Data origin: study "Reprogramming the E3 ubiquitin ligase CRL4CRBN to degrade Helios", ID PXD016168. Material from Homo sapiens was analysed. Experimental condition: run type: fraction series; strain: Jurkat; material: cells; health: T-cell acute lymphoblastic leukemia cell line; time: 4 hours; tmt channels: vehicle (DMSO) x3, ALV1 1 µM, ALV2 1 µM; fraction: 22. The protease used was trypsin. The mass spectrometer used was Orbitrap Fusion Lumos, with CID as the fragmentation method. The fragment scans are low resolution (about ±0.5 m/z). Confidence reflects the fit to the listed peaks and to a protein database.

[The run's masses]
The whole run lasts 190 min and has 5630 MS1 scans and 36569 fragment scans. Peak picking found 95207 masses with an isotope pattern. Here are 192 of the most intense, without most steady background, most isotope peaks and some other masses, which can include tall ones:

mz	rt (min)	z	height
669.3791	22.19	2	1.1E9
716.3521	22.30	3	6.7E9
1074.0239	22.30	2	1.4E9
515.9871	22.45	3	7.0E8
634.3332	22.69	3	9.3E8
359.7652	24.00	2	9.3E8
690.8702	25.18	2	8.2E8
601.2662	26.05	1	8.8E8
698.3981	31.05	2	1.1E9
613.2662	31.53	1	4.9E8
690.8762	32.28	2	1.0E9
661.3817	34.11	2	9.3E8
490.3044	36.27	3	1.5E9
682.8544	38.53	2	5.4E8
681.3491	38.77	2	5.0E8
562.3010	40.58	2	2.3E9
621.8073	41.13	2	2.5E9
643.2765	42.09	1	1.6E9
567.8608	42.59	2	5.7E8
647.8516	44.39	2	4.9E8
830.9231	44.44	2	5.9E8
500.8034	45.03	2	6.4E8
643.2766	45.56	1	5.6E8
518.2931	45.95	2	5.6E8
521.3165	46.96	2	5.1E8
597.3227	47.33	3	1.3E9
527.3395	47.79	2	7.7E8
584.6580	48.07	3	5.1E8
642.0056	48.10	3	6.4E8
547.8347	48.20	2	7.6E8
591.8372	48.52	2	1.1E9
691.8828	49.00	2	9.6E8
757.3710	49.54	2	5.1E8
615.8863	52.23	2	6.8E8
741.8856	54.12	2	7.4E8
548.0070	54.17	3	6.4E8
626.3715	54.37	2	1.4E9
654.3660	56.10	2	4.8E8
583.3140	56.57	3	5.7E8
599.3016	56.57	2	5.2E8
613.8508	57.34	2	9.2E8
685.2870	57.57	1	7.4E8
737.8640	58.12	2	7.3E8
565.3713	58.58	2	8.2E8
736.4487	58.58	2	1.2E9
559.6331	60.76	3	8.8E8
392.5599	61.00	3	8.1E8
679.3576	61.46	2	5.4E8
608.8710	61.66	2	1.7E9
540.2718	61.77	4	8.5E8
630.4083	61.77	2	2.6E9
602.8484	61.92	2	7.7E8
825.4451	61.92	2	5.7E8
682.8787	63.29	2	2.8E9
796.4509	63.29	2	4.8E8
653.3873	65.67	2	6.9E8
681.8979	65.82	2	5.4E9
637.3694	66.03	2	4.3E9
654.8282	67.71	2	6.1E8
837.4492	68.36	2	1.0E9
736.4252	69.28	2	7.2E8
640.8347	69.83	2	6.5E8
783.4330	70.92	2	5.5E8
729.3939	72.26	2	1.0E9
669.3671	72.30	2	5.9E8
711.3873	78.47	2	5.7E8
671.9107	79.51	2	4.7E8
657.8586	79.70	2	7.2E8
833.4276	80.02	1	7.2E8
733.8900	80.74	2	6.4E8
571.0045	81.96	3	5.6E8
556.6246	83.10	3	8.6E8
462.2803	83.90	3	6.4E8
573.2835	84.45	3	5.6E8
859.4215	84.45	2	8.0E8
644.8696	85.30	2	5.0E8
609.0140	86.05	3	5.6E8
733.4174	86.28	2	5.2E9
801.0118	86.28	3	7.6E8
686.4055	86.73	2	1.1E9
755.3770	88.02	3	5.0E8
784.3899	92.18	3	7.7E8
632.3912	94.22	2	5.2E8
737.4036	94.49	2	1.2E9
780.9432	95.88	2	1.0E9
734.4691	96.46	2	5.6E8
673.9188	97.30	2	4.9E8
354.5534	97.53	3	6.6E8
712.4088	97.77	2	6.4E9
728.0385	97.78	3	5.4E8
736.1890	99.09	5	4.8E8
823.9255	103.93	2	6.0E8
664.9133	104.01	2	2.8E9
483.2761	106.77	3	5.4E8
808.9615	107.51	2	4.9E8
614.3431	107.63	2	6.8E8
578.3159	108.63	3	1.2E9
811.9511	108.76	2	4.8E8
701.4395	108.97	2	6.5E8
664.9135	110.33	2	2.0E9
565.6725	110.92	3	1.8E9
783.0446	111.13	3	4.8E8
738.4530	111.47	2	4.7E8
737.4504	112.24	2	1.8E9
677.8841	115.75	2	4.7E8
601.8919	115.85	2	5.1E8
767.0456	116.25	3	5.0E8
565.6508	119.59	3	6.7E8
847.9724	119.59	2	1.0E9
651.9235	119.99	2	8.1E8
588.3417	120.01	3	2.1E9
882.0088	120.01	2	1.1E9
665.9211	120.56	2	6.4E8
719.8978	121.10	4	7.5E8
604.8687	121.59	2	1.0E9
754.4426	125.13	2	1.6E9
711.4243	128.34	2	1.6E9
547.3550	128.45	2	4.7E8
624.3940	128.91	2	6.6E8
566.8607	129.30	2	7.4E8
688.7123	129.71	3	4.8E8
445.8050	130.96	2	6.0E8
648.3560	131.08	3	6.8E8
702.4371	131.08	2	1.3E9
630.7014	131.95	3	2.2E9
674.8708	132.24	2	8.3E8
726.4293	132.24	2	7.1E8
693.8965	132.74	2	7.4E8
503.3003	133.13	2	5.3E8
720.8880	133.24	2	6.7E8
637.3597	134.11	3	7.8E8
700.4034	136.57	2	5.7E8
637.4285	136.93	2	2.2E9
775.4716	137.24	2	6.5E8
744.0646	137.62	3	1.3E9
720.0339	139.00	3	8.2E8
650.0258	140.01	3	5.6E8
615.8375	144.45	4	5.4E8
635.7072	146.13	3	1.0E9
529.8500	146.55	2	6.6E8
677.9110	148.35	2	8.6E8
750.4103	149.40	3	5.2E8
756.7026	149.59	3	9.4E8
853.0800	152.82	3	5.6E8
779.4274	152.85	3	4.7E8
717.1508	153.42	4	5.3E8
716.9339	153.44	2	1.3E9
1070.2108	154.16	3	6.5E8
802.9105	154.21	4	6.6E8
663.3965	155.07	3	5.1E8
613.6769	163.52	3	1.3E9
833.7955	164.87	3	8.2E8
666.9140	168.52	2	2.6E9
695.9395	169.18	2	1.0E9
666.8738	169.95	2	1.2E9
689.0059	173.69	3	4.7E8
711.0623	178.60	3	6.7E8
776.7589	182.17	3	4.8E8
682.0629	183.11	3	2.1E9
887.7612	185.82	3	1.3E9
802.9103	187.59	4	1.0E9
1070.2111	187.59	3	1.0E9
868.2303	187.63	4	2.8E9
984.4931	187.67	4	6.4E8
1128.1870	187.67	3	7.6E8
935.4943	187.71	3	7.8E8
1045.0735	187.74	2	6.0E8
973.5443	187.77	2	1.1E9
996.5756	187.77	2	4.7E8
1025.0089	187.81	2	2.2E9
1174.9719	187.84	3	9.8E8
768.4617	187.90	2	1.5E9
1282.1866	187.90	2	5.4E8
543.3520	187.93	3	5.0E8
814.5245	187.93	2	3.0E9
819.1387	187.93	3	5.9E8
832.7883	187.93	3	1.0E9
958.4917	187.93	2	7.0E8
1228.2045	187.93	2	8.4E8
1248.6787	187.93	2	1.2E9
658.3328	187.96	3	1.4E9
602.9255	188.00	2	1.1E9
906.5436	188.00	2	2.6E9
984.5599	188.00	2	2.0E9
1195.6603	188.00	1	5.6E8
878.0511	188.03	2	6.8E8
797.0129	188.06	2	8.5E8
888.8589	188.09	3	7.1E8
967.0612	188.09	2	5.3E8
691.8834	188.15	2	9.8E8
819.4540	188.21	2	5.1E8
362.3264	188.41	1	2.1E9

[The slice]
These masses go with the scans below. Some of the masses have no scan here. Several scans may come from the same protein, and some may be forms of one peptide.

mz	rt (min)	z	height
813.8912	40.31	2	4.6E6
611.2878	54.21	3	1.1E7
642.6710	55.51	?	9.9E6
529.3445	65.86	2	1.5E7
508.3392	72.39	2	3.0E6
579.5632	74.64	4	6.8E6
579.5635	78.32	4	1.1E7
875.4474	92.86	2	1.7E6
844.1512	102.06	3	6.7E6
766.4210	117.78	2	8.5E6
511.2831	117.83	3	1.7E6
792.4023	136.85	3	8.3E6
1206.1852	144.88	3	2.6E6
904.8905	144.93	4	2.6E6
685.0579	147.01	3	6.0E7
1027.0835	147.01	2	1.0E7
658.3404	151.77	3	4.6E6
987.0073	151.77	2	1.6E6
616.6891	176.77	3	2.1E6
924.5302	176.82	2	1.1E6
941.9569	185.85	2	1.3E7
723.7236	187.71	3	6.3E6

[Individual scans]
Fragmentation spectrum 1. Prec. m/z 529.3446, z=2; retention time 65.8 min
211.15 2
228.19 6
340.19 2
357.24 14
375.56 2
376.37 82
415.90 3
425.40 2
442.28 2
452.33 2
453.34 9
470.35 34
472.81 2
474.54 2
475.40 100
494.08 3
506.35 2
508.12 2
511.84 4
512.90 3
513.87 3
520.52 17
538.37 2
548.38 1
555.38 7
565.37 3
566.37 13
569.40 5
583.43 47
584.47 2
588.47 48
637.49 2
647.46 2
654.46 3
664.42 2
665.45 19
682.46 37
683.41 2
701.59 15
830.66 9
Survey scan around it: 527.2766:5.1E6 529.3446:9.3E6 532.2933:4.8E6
Explained peaks: y1 +K[TMT6plex] = 376.37 | y2 +V = 475.40 | y3 +L = 588.47 | y4 +L = 701.59 | y5 +E = 830.66 | y5^2 = 415.90 | y6^2 +N = 472.81 | b2 +LN = 228.19 | b3 +E = 357.24 | b4 +L = 470.35 | b5 +L = 583.43 | b6 +V = 682.46 | b2-NH3 = 211.15 | b3-NH3 = 340.19 | b4-H2O = 452.33 | b4-NH3 = 453.34 | b5-H2O = 565.37 | b5-NH3 = 566.37 | b6-H2O = 664.42 | b6-NH3 = 665.45 | a4 = 442.28 | a5 = 555.38 | a6 = 654.46 | precursor-H2O^2 = 520.52 | b5 M+1 = 584.47 | b6 M+1 = 683.41
Match: LNELLVK[TMT6plex]
Posterior probability: 99%
Alternatives: n/a
Protein: Heat shock protein 75 kDa, mitochondrial (TRAP1, Q12931)

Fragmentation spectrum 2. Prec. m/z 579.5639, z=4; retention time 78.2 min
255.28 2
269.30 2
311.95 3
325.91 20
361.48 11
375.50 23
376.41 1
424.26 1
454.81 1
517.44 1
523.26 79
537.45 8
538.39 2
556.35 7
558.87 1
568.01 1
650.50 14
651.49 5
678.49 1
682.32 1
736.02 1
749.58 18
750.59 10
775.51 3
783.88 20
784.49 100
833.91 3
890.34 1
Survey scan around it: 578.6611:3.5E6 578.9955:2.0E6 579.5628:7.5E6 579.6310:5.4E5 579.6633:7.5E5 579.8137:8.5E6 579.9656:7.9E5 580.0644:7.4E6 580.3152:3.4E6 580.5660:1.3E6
Explained peaks: y13^2 = 783.88 | y13^3 = 523.26 | y14^2 +V = 833.91 | y14^3 = 556.35 | b3 +[TMT6plex]-HGL = 537.45 | b4 +L = 650.50 | b4^2 = 325.91 | b5 +V = 749.58 | b5^2 = 375.50 | b4 M+1 = 651.49 | b5 M+1 = 750.59
Match: [TMT6plex]-HGLLVPNN[Deamidated]TTDQELQHIR
Posterior probability: 50%
Alternatives: [TMT6plex]-HGLLVPN[Deamidated]NTTDQELQHIR - 15%; [TMT6plex]-HGLLVPNNTTDQ[Deamidated]ELQHIR - 5%; [TMT6plex]-HGLLVPNNTTDQELQ[Deamidated]HIR - 5%; anything else - 25%
Protein: Eukaryotic translation initiation factor 6 (EIF6, P56537), if the peptide is right

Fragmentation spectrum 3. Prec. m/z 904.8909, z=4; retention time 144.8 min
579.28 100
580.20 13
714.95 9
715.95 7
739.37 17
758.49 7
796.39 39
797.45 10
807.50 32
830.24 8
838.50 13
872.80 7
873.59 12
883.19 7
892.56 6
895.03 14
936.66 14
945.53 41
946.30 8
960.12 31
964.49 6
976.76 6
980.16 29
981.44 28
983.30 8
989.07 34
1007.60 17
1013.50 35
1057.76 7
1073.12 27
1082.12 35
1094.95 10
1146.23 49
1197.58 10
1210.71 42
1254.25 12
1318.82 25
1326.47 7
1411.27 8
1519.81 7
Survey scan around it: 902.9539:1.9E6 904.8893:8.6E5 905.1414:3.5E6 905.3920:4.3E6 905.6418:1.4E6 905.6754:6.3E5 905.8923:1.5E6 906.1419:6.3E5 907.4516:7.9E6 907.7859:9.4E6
Explained peaks: y4 = 579.28 | y5 +C[Carbamidomethyl] = 739.37 | y6 +G = 796.39 | y8 +GQ = 981.44 | y10 +SE = 1197.58 | y11 +E = 1326.47 | y18^2 = 1094.95 | b10^2 = 714.95 | b12^2 +SC[Carbamidomethyl] = 838.50 | b13^2 +L = 895.03 | b14^2 +T = 945.53 | b15^2 +S = 989.07 | b16^2 +W = 1082.12 | b17^2 +Q = 1146.23 | b18^2 +E = 1210.71 | b19^2 +S = 1254.25 | b20^2 +E = 1318.82 | b22^2 +GQ = 1411.27 | b24^2 +GC[Carbamidomethyl] = 1519.81 | y8-NH3 = 964.49 | b14-H2O^2 = 936.66 | b15-H2O^2 = 980.16 | b16-H2O^2 = 1073.12 | y4 M+1 = 580.20 | y6 M+1 = 797.45
Match: [TMT6plex]-IEPC[Carbamidomethyl]GHLMC[Carbamidomethyl]TSC[Carbamidomethyl]LTSWQESEGQGC[Carbamidomethyl]PFC[Carbamidomethyl]R
Posterior probability: 99%
Alternatives: n/a
Protein: E3 ubiquitin-protein ligase CBL (CBL, P22681)

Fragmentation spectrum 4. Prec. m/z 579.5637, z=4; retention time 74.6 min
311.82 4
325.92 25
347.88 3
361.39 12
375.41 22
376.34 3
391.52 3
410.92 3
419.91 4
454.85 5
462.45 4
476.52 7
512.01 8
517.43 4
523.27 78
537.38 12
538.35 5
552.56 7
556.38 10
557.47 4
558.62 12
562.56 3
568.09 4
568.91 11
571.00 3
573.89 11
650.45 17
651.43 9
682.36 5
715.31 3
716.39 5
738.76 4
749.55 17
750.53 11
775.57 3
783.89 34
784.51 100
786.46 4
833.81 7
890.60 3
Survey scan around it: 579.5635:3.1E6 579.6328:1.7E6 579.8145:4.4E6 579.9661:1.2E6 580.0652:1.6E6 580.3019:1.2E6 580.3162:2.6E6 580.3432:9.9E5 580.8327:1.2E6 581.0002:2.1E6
Explained peaks: y13^2 = 783.89 | y13^3 = 523.27 | y14^3 +V = 556.38 | b3 +[TMT6plex]-HGL = 537.38 | b4 +L = 650.45 | b4^2 = 325.92 | b5 +V = 749.55 | b5^2 = 375.41 | b4 M+1 = 651.43 | b5 M+1 = 750.53
Match: [TMT6plex]-HGLLVPNN[Deamidated]TTDQELQHIR
Posterior probability: 35%
Alternatives: [TMT6plex]-HGLLVPN[Deamidated]NTTDQELQHIR - 25%; anything else - 40%
Protein: Eukaryotic translation initiation factor 6 (EIF6, P56537), if the peptide is right

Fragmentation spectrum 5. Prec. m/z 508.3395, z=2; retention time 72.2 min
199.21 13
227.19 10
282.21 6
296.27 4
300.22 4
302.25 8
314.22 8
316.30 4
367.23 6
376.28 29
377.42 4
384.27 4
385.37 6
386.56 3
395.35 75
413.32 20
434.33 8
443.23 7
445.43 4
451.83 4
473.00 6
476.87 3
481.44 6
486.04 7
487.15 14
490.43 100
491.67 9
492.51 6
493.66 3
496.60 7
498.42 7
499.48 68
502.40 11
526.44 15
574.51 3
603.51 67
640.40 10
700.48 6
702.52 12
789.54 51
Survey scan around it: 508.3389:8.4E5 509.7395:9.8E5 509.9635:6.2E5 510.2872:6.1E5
Explained peaks: y1 +K[TMT6plex] = 376.28 | y2 +N = 490.43 | y3 +L = 603.51 | y4 +V = 702.52 | y5 +S = 789.54 | y6^2 +I = 451.83 | b2 +LI = 227.19 | b3 +S = 314.22 | b4 +V = 413.32 | b5 +L = 526.44 | b6 +N = 640.40 | b3-H2O = 296.27 | a2 = 199.21 | a4 = 385.37 | a5 = 498.42 | y5^2 or b4-H2O = 395.35 | precursor-H2O^2 = 499.48 | y1 M+1 = 377.42
Match: LISVLNK[TMT6plex]
Posterior probability: 99%
Alternatives: n/a
Protein: HBS1-like protein (HBS1L, Q9Y450)

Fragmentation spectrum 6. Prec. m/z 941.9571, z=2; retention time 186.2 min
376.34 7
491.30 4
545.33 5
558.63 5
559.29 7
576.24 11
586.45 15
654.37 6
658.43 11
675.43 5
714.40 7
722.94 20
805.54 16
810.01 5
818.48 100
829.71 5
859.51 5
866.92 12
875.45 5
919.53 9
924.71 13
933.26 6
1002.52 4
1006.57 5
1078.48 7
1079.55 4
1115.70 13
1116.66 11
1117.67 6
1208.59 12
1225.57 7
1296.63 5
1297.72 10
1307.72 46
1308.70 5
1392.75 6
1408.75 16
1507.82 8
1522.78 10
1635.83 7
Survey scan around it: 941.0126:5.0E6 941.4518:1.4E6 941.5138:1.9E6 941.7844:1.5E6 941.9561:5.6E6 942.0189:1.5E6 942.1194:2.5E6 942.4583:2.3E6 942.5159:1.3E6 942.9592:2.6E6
Explained peaks: y5 = 576.24 | y6 +V = 675.43 | y9 +NC[Carbamidomethyl]E = 1078.48 | y10 +F = 1225.57 | b3 +[TMT6plex]-SLD = 545.33 | b4 +L = 658.43 | b5 +F = 805.54 | b6 +N = 919.53 | b7 +C[Carbamidomethyl] = 1079.55 | b8 +E = 1208.59 | b9 +V = 1307.72 | b10 +T = 1408.75 | b11 +N = 1522.78 | b12 +L = 1635.83 | y5-NH3 = 559.29 | b9 M+1 = 1308.70
Match: [TMT6plex]-SLDLFNC[Carbamidomethyl]EVTNLND
Posterior probability: 99%
Alternatives: n/a
Protein: Acidic leucine-rich nuclear phosphoprotein 32 family member A (ANP32A, P39687) (or a close relative)

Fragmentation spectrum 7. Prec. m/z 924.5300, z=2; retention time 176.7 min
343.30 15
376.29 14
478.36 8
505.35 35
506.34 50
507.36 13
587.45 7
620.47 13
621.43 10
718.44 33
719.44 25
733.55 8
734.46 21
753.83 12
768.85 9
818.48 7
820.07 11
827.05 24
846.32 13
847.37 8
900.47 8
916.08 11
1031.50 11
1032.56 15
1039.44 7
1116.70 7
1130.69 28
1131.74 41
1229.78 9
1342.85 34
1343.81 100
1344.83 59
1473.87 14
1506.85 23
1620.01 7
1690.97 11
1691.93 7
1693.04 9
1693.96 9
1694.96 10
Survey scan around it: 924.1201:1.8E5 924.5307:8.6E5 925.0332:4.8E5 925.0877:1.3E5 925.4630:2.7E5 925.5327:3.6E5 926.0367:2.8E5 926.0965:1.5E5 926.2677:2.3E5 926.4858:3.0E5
Explained peaks: y1 +K[TMT6plex] = 376.29 | y2 +E = 505.35 | y3 +D = 620.47 | y4 +I = 733.55 | y7 +GQL = 1031.50 | y8 +V = 1130.69 | y10 +PD = 1342.85 | y11^2 +Y = 753.83 | b1 +[TMT6plex]-L = 343.30 | b2 +Y = 506.34 | b4 +PD = 718.44 | b10 = 1343.81 | a2 = 478.36 | b2 M+1 = 507.36 | b10 M+1 = 1344.83
Match: [TMT6plex]-LYPDVGQLIDEK[TMT6plex]
Posterior probability: 99%
Alternatives: n/a
Protein: Sestrin-1 (SESN1, Q9Y6P5)

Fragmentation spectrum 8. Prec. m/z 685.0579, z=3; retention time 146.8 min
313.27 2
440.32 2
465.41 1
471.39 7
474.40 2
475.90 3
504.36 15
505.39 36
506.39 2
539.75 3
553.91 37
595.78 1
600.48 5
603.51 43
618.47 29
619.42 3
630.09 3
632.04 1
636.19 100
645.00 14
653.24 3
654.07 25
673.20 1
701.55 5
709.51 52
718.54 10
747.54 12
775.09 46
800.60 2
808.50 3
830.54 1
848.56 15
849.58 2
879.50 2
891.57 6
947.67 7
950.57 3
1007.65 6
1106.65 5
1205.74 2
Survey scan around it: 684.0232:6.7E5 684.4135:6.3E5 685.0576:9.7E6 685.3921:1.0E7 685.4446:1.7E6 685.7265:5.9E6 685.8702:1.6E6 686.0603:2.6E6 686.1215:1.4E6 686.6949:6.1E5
Explained peaks: y2 +K[TMT6plex]E = 505.39 | y3 +I = 618.47 | y4 +E = 747.54 | y5 +T = 848.56 | y6 +V = 947.67 | b6 = 808.50 | b7 +A = 879.50 | b7^2 = 440.32 | b8 +A = 950.57 | b8^2 = 475.90 | b9 +G = 1007.65 | b9^2 = 504.36 | b10 +V = 1106.65 | b10^2 = 553.91 | b11 +V = 1205.74 | b11^2 = 603.51 | b12^2 +T = 654.07 | b13^2 +E = 718.54 | b14^2 +I = 775.09 | y3-H2O = 600.48 | b12-H2O^2 = 645.00 | b13-H2O^2 = 709.51 | y2 M+1 = 506.39 | y3 M+1 = 619.42 | y5 M+1 = 849.58
Match: [TMT6plex]-YGGSTIAAGVVTEIK[TMT6plex]E
Posterior probability: 99%
Alternatives: n/a
Protein: HBS1-like protein (HBS1L, Q9Y450)

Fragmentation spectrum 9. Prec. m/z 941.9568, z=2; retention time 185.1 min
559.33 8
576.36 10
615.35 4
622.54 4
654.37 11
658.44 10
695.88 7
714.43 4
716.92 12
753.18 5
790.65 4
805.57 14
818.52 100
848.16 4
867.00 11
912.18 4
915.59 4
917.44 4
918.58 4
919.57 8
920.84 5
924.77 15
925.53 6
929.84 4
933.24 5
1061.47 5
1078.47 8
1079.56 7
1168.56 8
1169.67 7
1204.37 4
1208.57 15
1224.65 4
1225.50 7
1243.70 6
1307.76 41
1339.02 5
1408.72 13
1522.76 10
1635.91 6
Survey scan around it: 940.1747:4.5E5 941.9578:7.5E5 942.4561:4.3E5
The same precursor as scan 6. The peaks in common include that scan's b8, b9, b10, b11, b12, y5, y9 and y10.
Explained peaks: y5 = 576.36 | y9 = 1078.47 | y10 +F = 1225.50 | b4 = 658.44 | b5 +F = 805.57 | b6 +N = 919.57 | b7 +C[Carbamidomethyl] = 1079.56 | b8 +E = 1208.57 | b9 +V = 1307.76 | b10 +T = 1408.72 | b11 +N = 1522.76 | b12 +L = 1635.91 | y5-NH3 = 559.33
Match: [TMT6plex]-SLDLFNC[Carbamidomethyl]EVTNLND
Posterior probability: 99%
Alternatives: n/a
Protein: Acidic leucine-rich nuclear phosphoprotein 32 family member A (ANP32A, P39687) (or a close relative)

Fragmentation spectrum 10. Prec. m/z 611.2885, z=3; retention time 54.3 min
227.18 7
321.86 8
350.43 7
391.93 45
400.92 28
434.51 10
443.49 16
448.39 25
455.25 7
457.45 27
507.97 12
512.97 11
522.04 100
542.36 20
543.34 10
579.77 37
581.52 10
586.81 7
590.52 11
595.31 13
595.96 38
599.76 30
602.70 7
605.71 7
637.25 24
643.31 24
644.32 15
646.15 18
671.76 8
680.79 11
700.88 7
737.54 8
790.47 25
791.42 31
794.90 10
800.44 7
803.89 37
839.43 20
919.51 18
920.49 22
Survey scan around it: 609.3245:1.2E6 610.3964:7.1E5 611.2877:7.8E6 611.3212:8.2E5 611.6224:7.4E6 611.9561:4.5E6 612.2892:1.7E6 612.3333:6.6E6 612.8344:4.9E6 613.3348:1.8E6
Explained peaks: y2 +AH = 227.18 | y4 +ID = 455.25 | y5 +S = 542.36 | y6 +T = 643.31 | y7 +F = 790.47 | y8 +E = 919.51 | y11^2 +GTI = 595.96 | b3^2 +[TMT6plex]-C[Carbamidomethyl]HD = 321.86 | b4^2 +G = 350.43 | b5 +T = 800.44 | b5^2 = 400.92 | b6^2 +I = 457.45 | b7^2 +E = 522.04 | b8^2 +F = 595.31 | b9^2 +T = 646.15 | y9-H2O^2 = 507.97 | b7-H2O^2 = 512.97 | precursor-H2O^3 = 605.71
Match: [TMT6plex]-C[Carbamidomethyl]HDGTIEFTSIDAH
Posterior probability: 99%
Alternatives: n/a
Protein: Serine/threonine-protein kinase VRK1 (VRK1, Q99986)

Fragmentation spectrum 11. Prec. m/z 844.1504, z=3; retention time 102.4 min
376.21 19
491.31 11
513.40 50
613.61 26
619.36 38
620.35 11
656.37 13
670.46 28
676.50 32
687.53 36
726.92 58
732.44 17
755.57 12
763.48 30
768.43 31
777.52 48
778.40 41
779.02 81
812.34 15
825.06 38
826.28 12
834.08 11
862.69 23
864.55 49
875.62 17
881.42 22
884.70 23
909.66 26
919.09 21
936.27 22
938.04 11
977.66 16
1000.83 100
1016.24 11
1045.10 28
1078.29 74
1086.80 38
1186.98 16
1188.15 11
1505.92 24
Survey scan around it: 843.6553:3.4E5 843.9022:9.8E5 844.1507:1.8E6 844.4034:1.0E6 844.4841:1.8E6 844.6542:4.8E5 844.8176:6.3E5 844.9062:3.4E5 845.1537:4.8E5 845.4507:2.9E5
Explained peaks: y1 +K[TMT6plex] = 376.21 | y2 +D = 491.31 | y3 +Q = 619.36 | y4 +G = 676.50 | y5 +S = 763.48 | y6 +T = 864.55 | y7 +I = 977.66 | y12 = 1505.92 | y16^2 = 1086.80 | b5^2 = 513.40 | b8^2 +SNL = 670.46 | b9^2 +L = 726.92 | b10^2 +T = 777.52 | b11^2 +I = 834.08 | b12^2 +T = 884.70 | b16^2 = 1078.29 | b11-H2O^2 = 825.06 | b12-H2O^2 = 875.62 | b13-H2O^2 = 919.09 | y3 M+1 = 620.35
Match: [TMT6plex]-EPK[TMT6plex]PDSNLLTITSGQDK[TMT6plex]
Posterior probability: 99%
Alternatives: n/a
Protein: Protein AF-9 (MLLT3, P42568)

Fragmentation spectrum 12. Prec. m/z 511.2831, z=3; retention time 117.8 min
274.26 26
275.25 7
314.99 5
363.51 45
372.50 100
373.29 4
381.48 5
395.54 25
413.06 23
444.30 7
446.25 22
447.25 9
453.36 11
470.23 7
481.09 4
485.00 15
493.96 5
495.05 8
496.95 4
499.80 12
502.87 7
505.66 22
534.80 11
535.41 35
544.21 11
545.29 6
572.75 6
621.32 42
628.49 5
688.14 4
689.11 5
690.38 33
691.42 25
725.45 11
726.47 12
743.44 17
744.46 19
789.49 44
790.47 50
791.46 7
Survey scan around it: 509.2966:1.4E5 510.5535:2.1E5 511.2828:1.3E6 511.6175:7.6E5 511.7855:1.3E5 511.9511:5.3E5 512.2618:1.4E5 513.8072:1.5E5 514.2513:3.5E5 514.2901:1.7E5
Explained peaks: y2 +VR = 274.26 | y4 +GD = 446.25 | y7 +PTV = 743.44 | y7^2 = 372.50 | b2 +[TMT6plex]-TL = 444.30 | b4 +MD = 690.38 | b5 +V = 789.49 | y7-H2O = 725.45 | y9-H2O^2 = 470.23 | b8-H2O^2 = 534.80 | precursor-H2O^3 = 505.66 | y4 M+1 = 447.25
Match: [TMT6plex]-TLMDVPTVGDVR
Posterior probability: 99%
Alternatives: n/a
Protein: Serine/threonine-protein kinase Nek1 (NEK1, Q96PY6)

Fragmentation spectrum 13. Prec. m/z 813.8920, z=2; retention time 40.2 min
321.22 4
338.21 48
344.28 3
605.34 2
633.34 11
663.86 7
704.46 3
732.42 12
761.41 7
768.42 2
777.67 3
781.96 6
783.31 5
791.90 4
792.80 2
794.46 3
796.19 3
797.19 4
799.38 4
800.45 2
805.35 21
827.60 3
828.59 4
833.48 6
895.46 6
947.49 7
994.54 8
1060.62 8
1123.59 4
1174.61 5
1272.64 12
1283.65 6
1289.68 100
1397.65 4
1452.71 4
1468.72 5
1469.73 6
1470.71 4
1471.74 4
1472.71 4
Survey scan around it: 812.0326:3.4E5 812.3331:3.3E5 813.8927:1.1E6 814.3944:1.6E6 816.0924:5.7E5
Explained peaks: y2 +YR = 338.21 | y6 = 794.46 | y7 +T = 895.46 | y8 +V = 994.54 | y9 +E = 1123.59 | y10 +C[Carbamidomethyl] = 1283.65 | b1 +[TMT6plex]-N = 344.28 | b3 +C[Carbamidomethyl]E = 633.34 | b4 +V = 732.42 | b5 +T = 833.48 | b6 +N = 947.49 | b7 +L = 1060.62 | b8 +N = 1174.61 | b9 +D = 1289.68 | b10 +Y = 1452.71 | y2-NH3 = 321.22 | b9-NH3 = 1272.64 | a3 = 605.34 | a4 = 704.46
Match: [TMT6plex]-NC[Carbamidomethyl]EVTNLNDYR
Posterior probability: 99%
Alternatives: n/a
Protein: Acidic leucine-rich nuclear phosphoprotein 32 family member A (ANP32A, P39687) (or a close relative)

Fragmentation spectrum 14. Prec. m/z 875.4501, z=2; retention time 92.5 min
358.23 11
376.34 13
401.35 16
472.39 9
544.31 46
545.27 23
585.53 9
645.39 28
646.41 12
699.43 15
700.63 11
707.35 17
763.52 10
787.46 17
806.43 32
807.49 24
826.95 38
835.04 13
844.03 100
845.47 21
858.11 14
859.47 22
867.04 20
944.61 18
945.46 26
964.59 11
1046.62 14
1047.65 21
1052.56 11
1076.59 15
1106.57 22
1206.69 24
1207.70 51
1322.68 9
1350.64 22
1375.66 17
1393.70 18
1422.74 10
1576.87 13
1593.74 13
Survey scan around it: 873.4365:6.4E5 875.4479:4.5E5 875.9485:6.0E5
Explained peaks: y5 = 645.39 | y8 +PSD = 944.61 | y10 +YV = 1206.69 | b1 +[TMT6plex]-Q = 358.23 | b3 +AD = 544.31 | b4 +Y = 707.35 | b5 +V = 806.43 | y12-NH3 = 1375.66 | y3 or a2 = 401.35 | y5 M+1 = 646.41
Match: [TMT6plex]-QADYVPSDQ[Deamidated]DLLR
Posterior probability: 90%
Alternatives: n/a
Protein: Guanine nucleotide-binding protein G(s) subunit alpha isoforms short (GNAS, P63092)

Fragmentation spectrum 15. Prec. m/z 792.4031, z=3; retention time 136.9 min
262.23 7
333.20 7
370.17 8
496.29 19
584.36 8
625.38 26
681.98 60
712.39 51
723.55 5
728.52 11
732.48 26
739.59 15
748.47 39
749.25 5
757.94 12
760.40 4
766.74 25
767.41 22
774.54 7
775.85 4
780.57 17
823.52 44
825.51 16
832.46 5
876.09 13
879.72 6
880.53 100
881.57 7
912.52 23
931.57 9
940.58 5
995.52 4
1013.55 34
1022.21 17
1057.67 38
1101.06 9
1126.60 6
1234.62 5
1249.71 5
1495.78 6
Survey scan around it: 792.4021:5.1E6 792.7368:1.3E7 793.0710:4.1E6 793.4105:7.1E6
Explained peaks: y2 +SR = 262.23 | y3 +A = 333.20 | y4 +Y = 496.29 | y5 +E = 625.38 | y6 +S = 712.39 | y7 +L = 825.51 | y8 +S = 912.52 | y9 +T = 1013.55 | y10 +L = 1126.60 | y14 = 1495.78 | y14^2 = 748.47 | b5 = 767.41 | b6 +L = 880.53 | b10 = 1249.71 | b11^2 +L = 681.98 | b12^2 +T = 732.48 | b13^2 +S = 775.85 | b14^2 +L = 832.46 | b15^2 +S = 876.09 | b16^2 +E = 940.58 | b17^2 +Y = 1022.21 | b18^2 +A = 1057.67 | b19^2 +S = 1101.06 | y9-H2O = 995.52 | y14-H2O^2 = 739.59 | b12-H2O^2 = 723.55 | b14-H2O^2 = 823.52 | b16-H2O^2 = 931.57 | b6 M+1 = 881.57
Match: [TMT6plex]-YESSALPSGQLTSLSEYASR
Posterior probability: 99%
Alternatives: n/a
Protein: Heat shock protein 75 kDa, mitochondrial (TRAP1, Q12931)

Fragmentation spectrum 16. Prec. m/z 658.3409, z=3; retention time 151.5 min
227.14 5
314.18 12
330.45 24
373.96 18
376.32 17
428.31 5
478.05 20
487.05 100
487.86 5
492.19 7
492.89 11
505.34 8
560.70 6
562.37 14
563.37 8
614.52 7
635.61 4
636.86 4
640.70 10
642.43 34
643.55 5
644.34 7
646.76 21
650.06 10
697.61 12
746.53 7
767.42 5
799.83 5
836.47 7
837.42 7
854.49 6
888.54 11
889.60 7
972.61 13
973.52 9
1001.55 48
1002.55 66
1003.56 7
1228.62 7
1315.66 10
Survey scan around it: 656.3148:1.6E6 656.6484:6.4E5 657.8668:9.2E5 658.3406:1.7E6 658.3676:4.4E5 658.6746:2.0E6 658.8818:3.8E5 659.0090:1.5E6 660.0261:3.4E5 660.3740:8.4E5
Explained peaks: y1 +K[TMT6plex] = 376.32 | y2 +E = 505.34 | y3 +G = 562.37 | y4^2 +P = 330.45 | y5 +S = 746.53 | y5^2 = 373.96 | y7 +PE = 972.61 | y7^2 = 487.05 | b4 = 767.42 | b5 +S = 854.49 | b6 +F = 1001.55 | b8^2 +PE = 614.52 | y4-NH3 = 642.43 | y7-H2O^2 = 478.05 | b5-H2O = 836.47 | b5-NH3 = 837.42 | b6-H2O^2 = 492.19 | b10-H2O^2 = 697.61 | y4-NH3 M+1 = 643.55 | y7 M+1 = 973.52
Match: [TMT6plex]-FNFESFPESPGEK[TMT6plex]
Posterior probability: 99%
Alternatives: n/a
Protein: Trafficking protein particle complex subunit 9 (TRAPPC9, Q96Q05)

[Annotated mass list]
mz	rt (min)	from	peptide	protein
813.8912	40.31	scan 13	[TMT6plex]-NC[Carbamidomethyl]EVTNLNDYR	ANP32A (or a close relative)
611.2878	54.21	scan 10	[TMT6plex]-C[Carbamidomethyl]HDGTIEFTSIDAH	VRK1
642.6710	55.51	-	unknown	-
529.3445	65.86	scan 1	LNELLVK[TMT6plex]	TRAP1
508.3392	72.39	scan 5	LISVLNK[TMT6plex]	HBS1L
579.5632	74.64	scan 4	[TMT6plex]-HGLLVPNN[Deamidated]TTDQELQHIR (only a guess)	EIF6, if the peptide is right
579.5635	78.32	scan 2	[TMT6plex]-HGLLVPNN[Deamidated]TTDQELQHIR (uncertain)	EIF6, if the peptide is right
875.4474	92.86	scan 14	[TMT6plex]-QADYVPSDQ[Deamidated]DLLR	GNAS
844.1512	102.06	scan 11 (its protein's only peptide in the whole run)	[TMT6plex]-EPK[TMT6plex]PDSNLLTITSGQDK[TMT6plex]	MLLT3 (rests on one peptide)
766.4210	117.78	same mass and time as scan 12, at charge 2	[TMT6plex]-TLMDVPTVGDVR	NEK1
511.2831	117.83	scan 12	[TMT6plex]-TLMDVPTVGDVR	NEK1
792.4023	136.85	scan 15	[TMT6plex]-YESSALPSGQLTSLSEYASR	TRAP1
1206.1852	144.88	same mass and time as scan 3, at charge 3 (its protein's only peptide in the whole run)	[TMT6plex]-IEPC[Carbamidomethyl]GHLMC[Carbamidomethyl]TSC[Carbamidomethyl]LTSWQESEGQGC[Carbamidomethyl]PFC[Carbamidomethyl]R	CBL (rests on one peptide)
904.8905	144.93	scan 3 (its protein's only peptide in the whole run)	[TMT6plex]-IEPC[Carbamidomethyl]GHLMC[Carbamidomethyl]TSC[Carbamidomethyl]LTSWQESEGQGC[Carbamidomethyl]PFC[Carbamidomethyl]R	CBL (rests on one peptide)
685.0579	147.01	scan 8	[TMT6plex]-YGGSTIAAGVVTEIK[TMT6plex]E	HBS1L
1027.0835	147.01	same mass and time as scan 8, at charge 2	[TMT6plex]-YGGSTIAAGVVTEIK[TMT6plex]E	HBS1L
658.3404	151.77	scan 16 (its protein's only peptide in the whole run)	[TMT6plex]-FNFESFPESPGEK[TMT6plex]	TRAPPC9 (rests on one peptide)
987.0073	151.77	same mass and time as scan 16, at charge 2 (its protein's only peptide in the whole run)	[TMT6plex]-FNFESFPESPGEK[TMT6plex]	TRAPPC9 (rests on one peptide)
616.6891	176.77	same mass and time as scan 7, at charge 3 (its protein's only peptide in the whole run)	[TMT6plex]-LYPDVGQLIDEK[TMT6plex]	SESN1 (rests on one peptide)
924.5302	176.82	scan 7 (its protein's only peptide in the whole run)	[TMT6plex]-LYPDVGQLIDEK[TMT6plex]	SESN1 (rests on one peptide)
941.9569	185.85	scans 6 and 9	[TMT6plex]-SLDLFNC[Carbamidomethyl]EVTNLND	ANP32A (or a close relative)
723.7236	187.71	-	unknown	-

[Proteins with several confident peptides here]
- Scans 1 and 15: 2 peptides of Heat shock protein 75 kDa, mitochondrial (TRAP1, Q12931). These scans cover residues 470-489 and 693-699 of its 704 residues.
- Scans 5 and 8: 2 peptides of HBS1-like protein (HBS1L, Q9Y450). These scans cover residues 616-622 and 669-684 of its 684 residues.
- Scans 6, 9 and 13: 2 peptides of Acidic leucine-rich nuclear phosphoprotein 32 family member A (ANP32A, P39687). These scans cover residues 117-132 of its 249 residues. Each could also come from a close relative.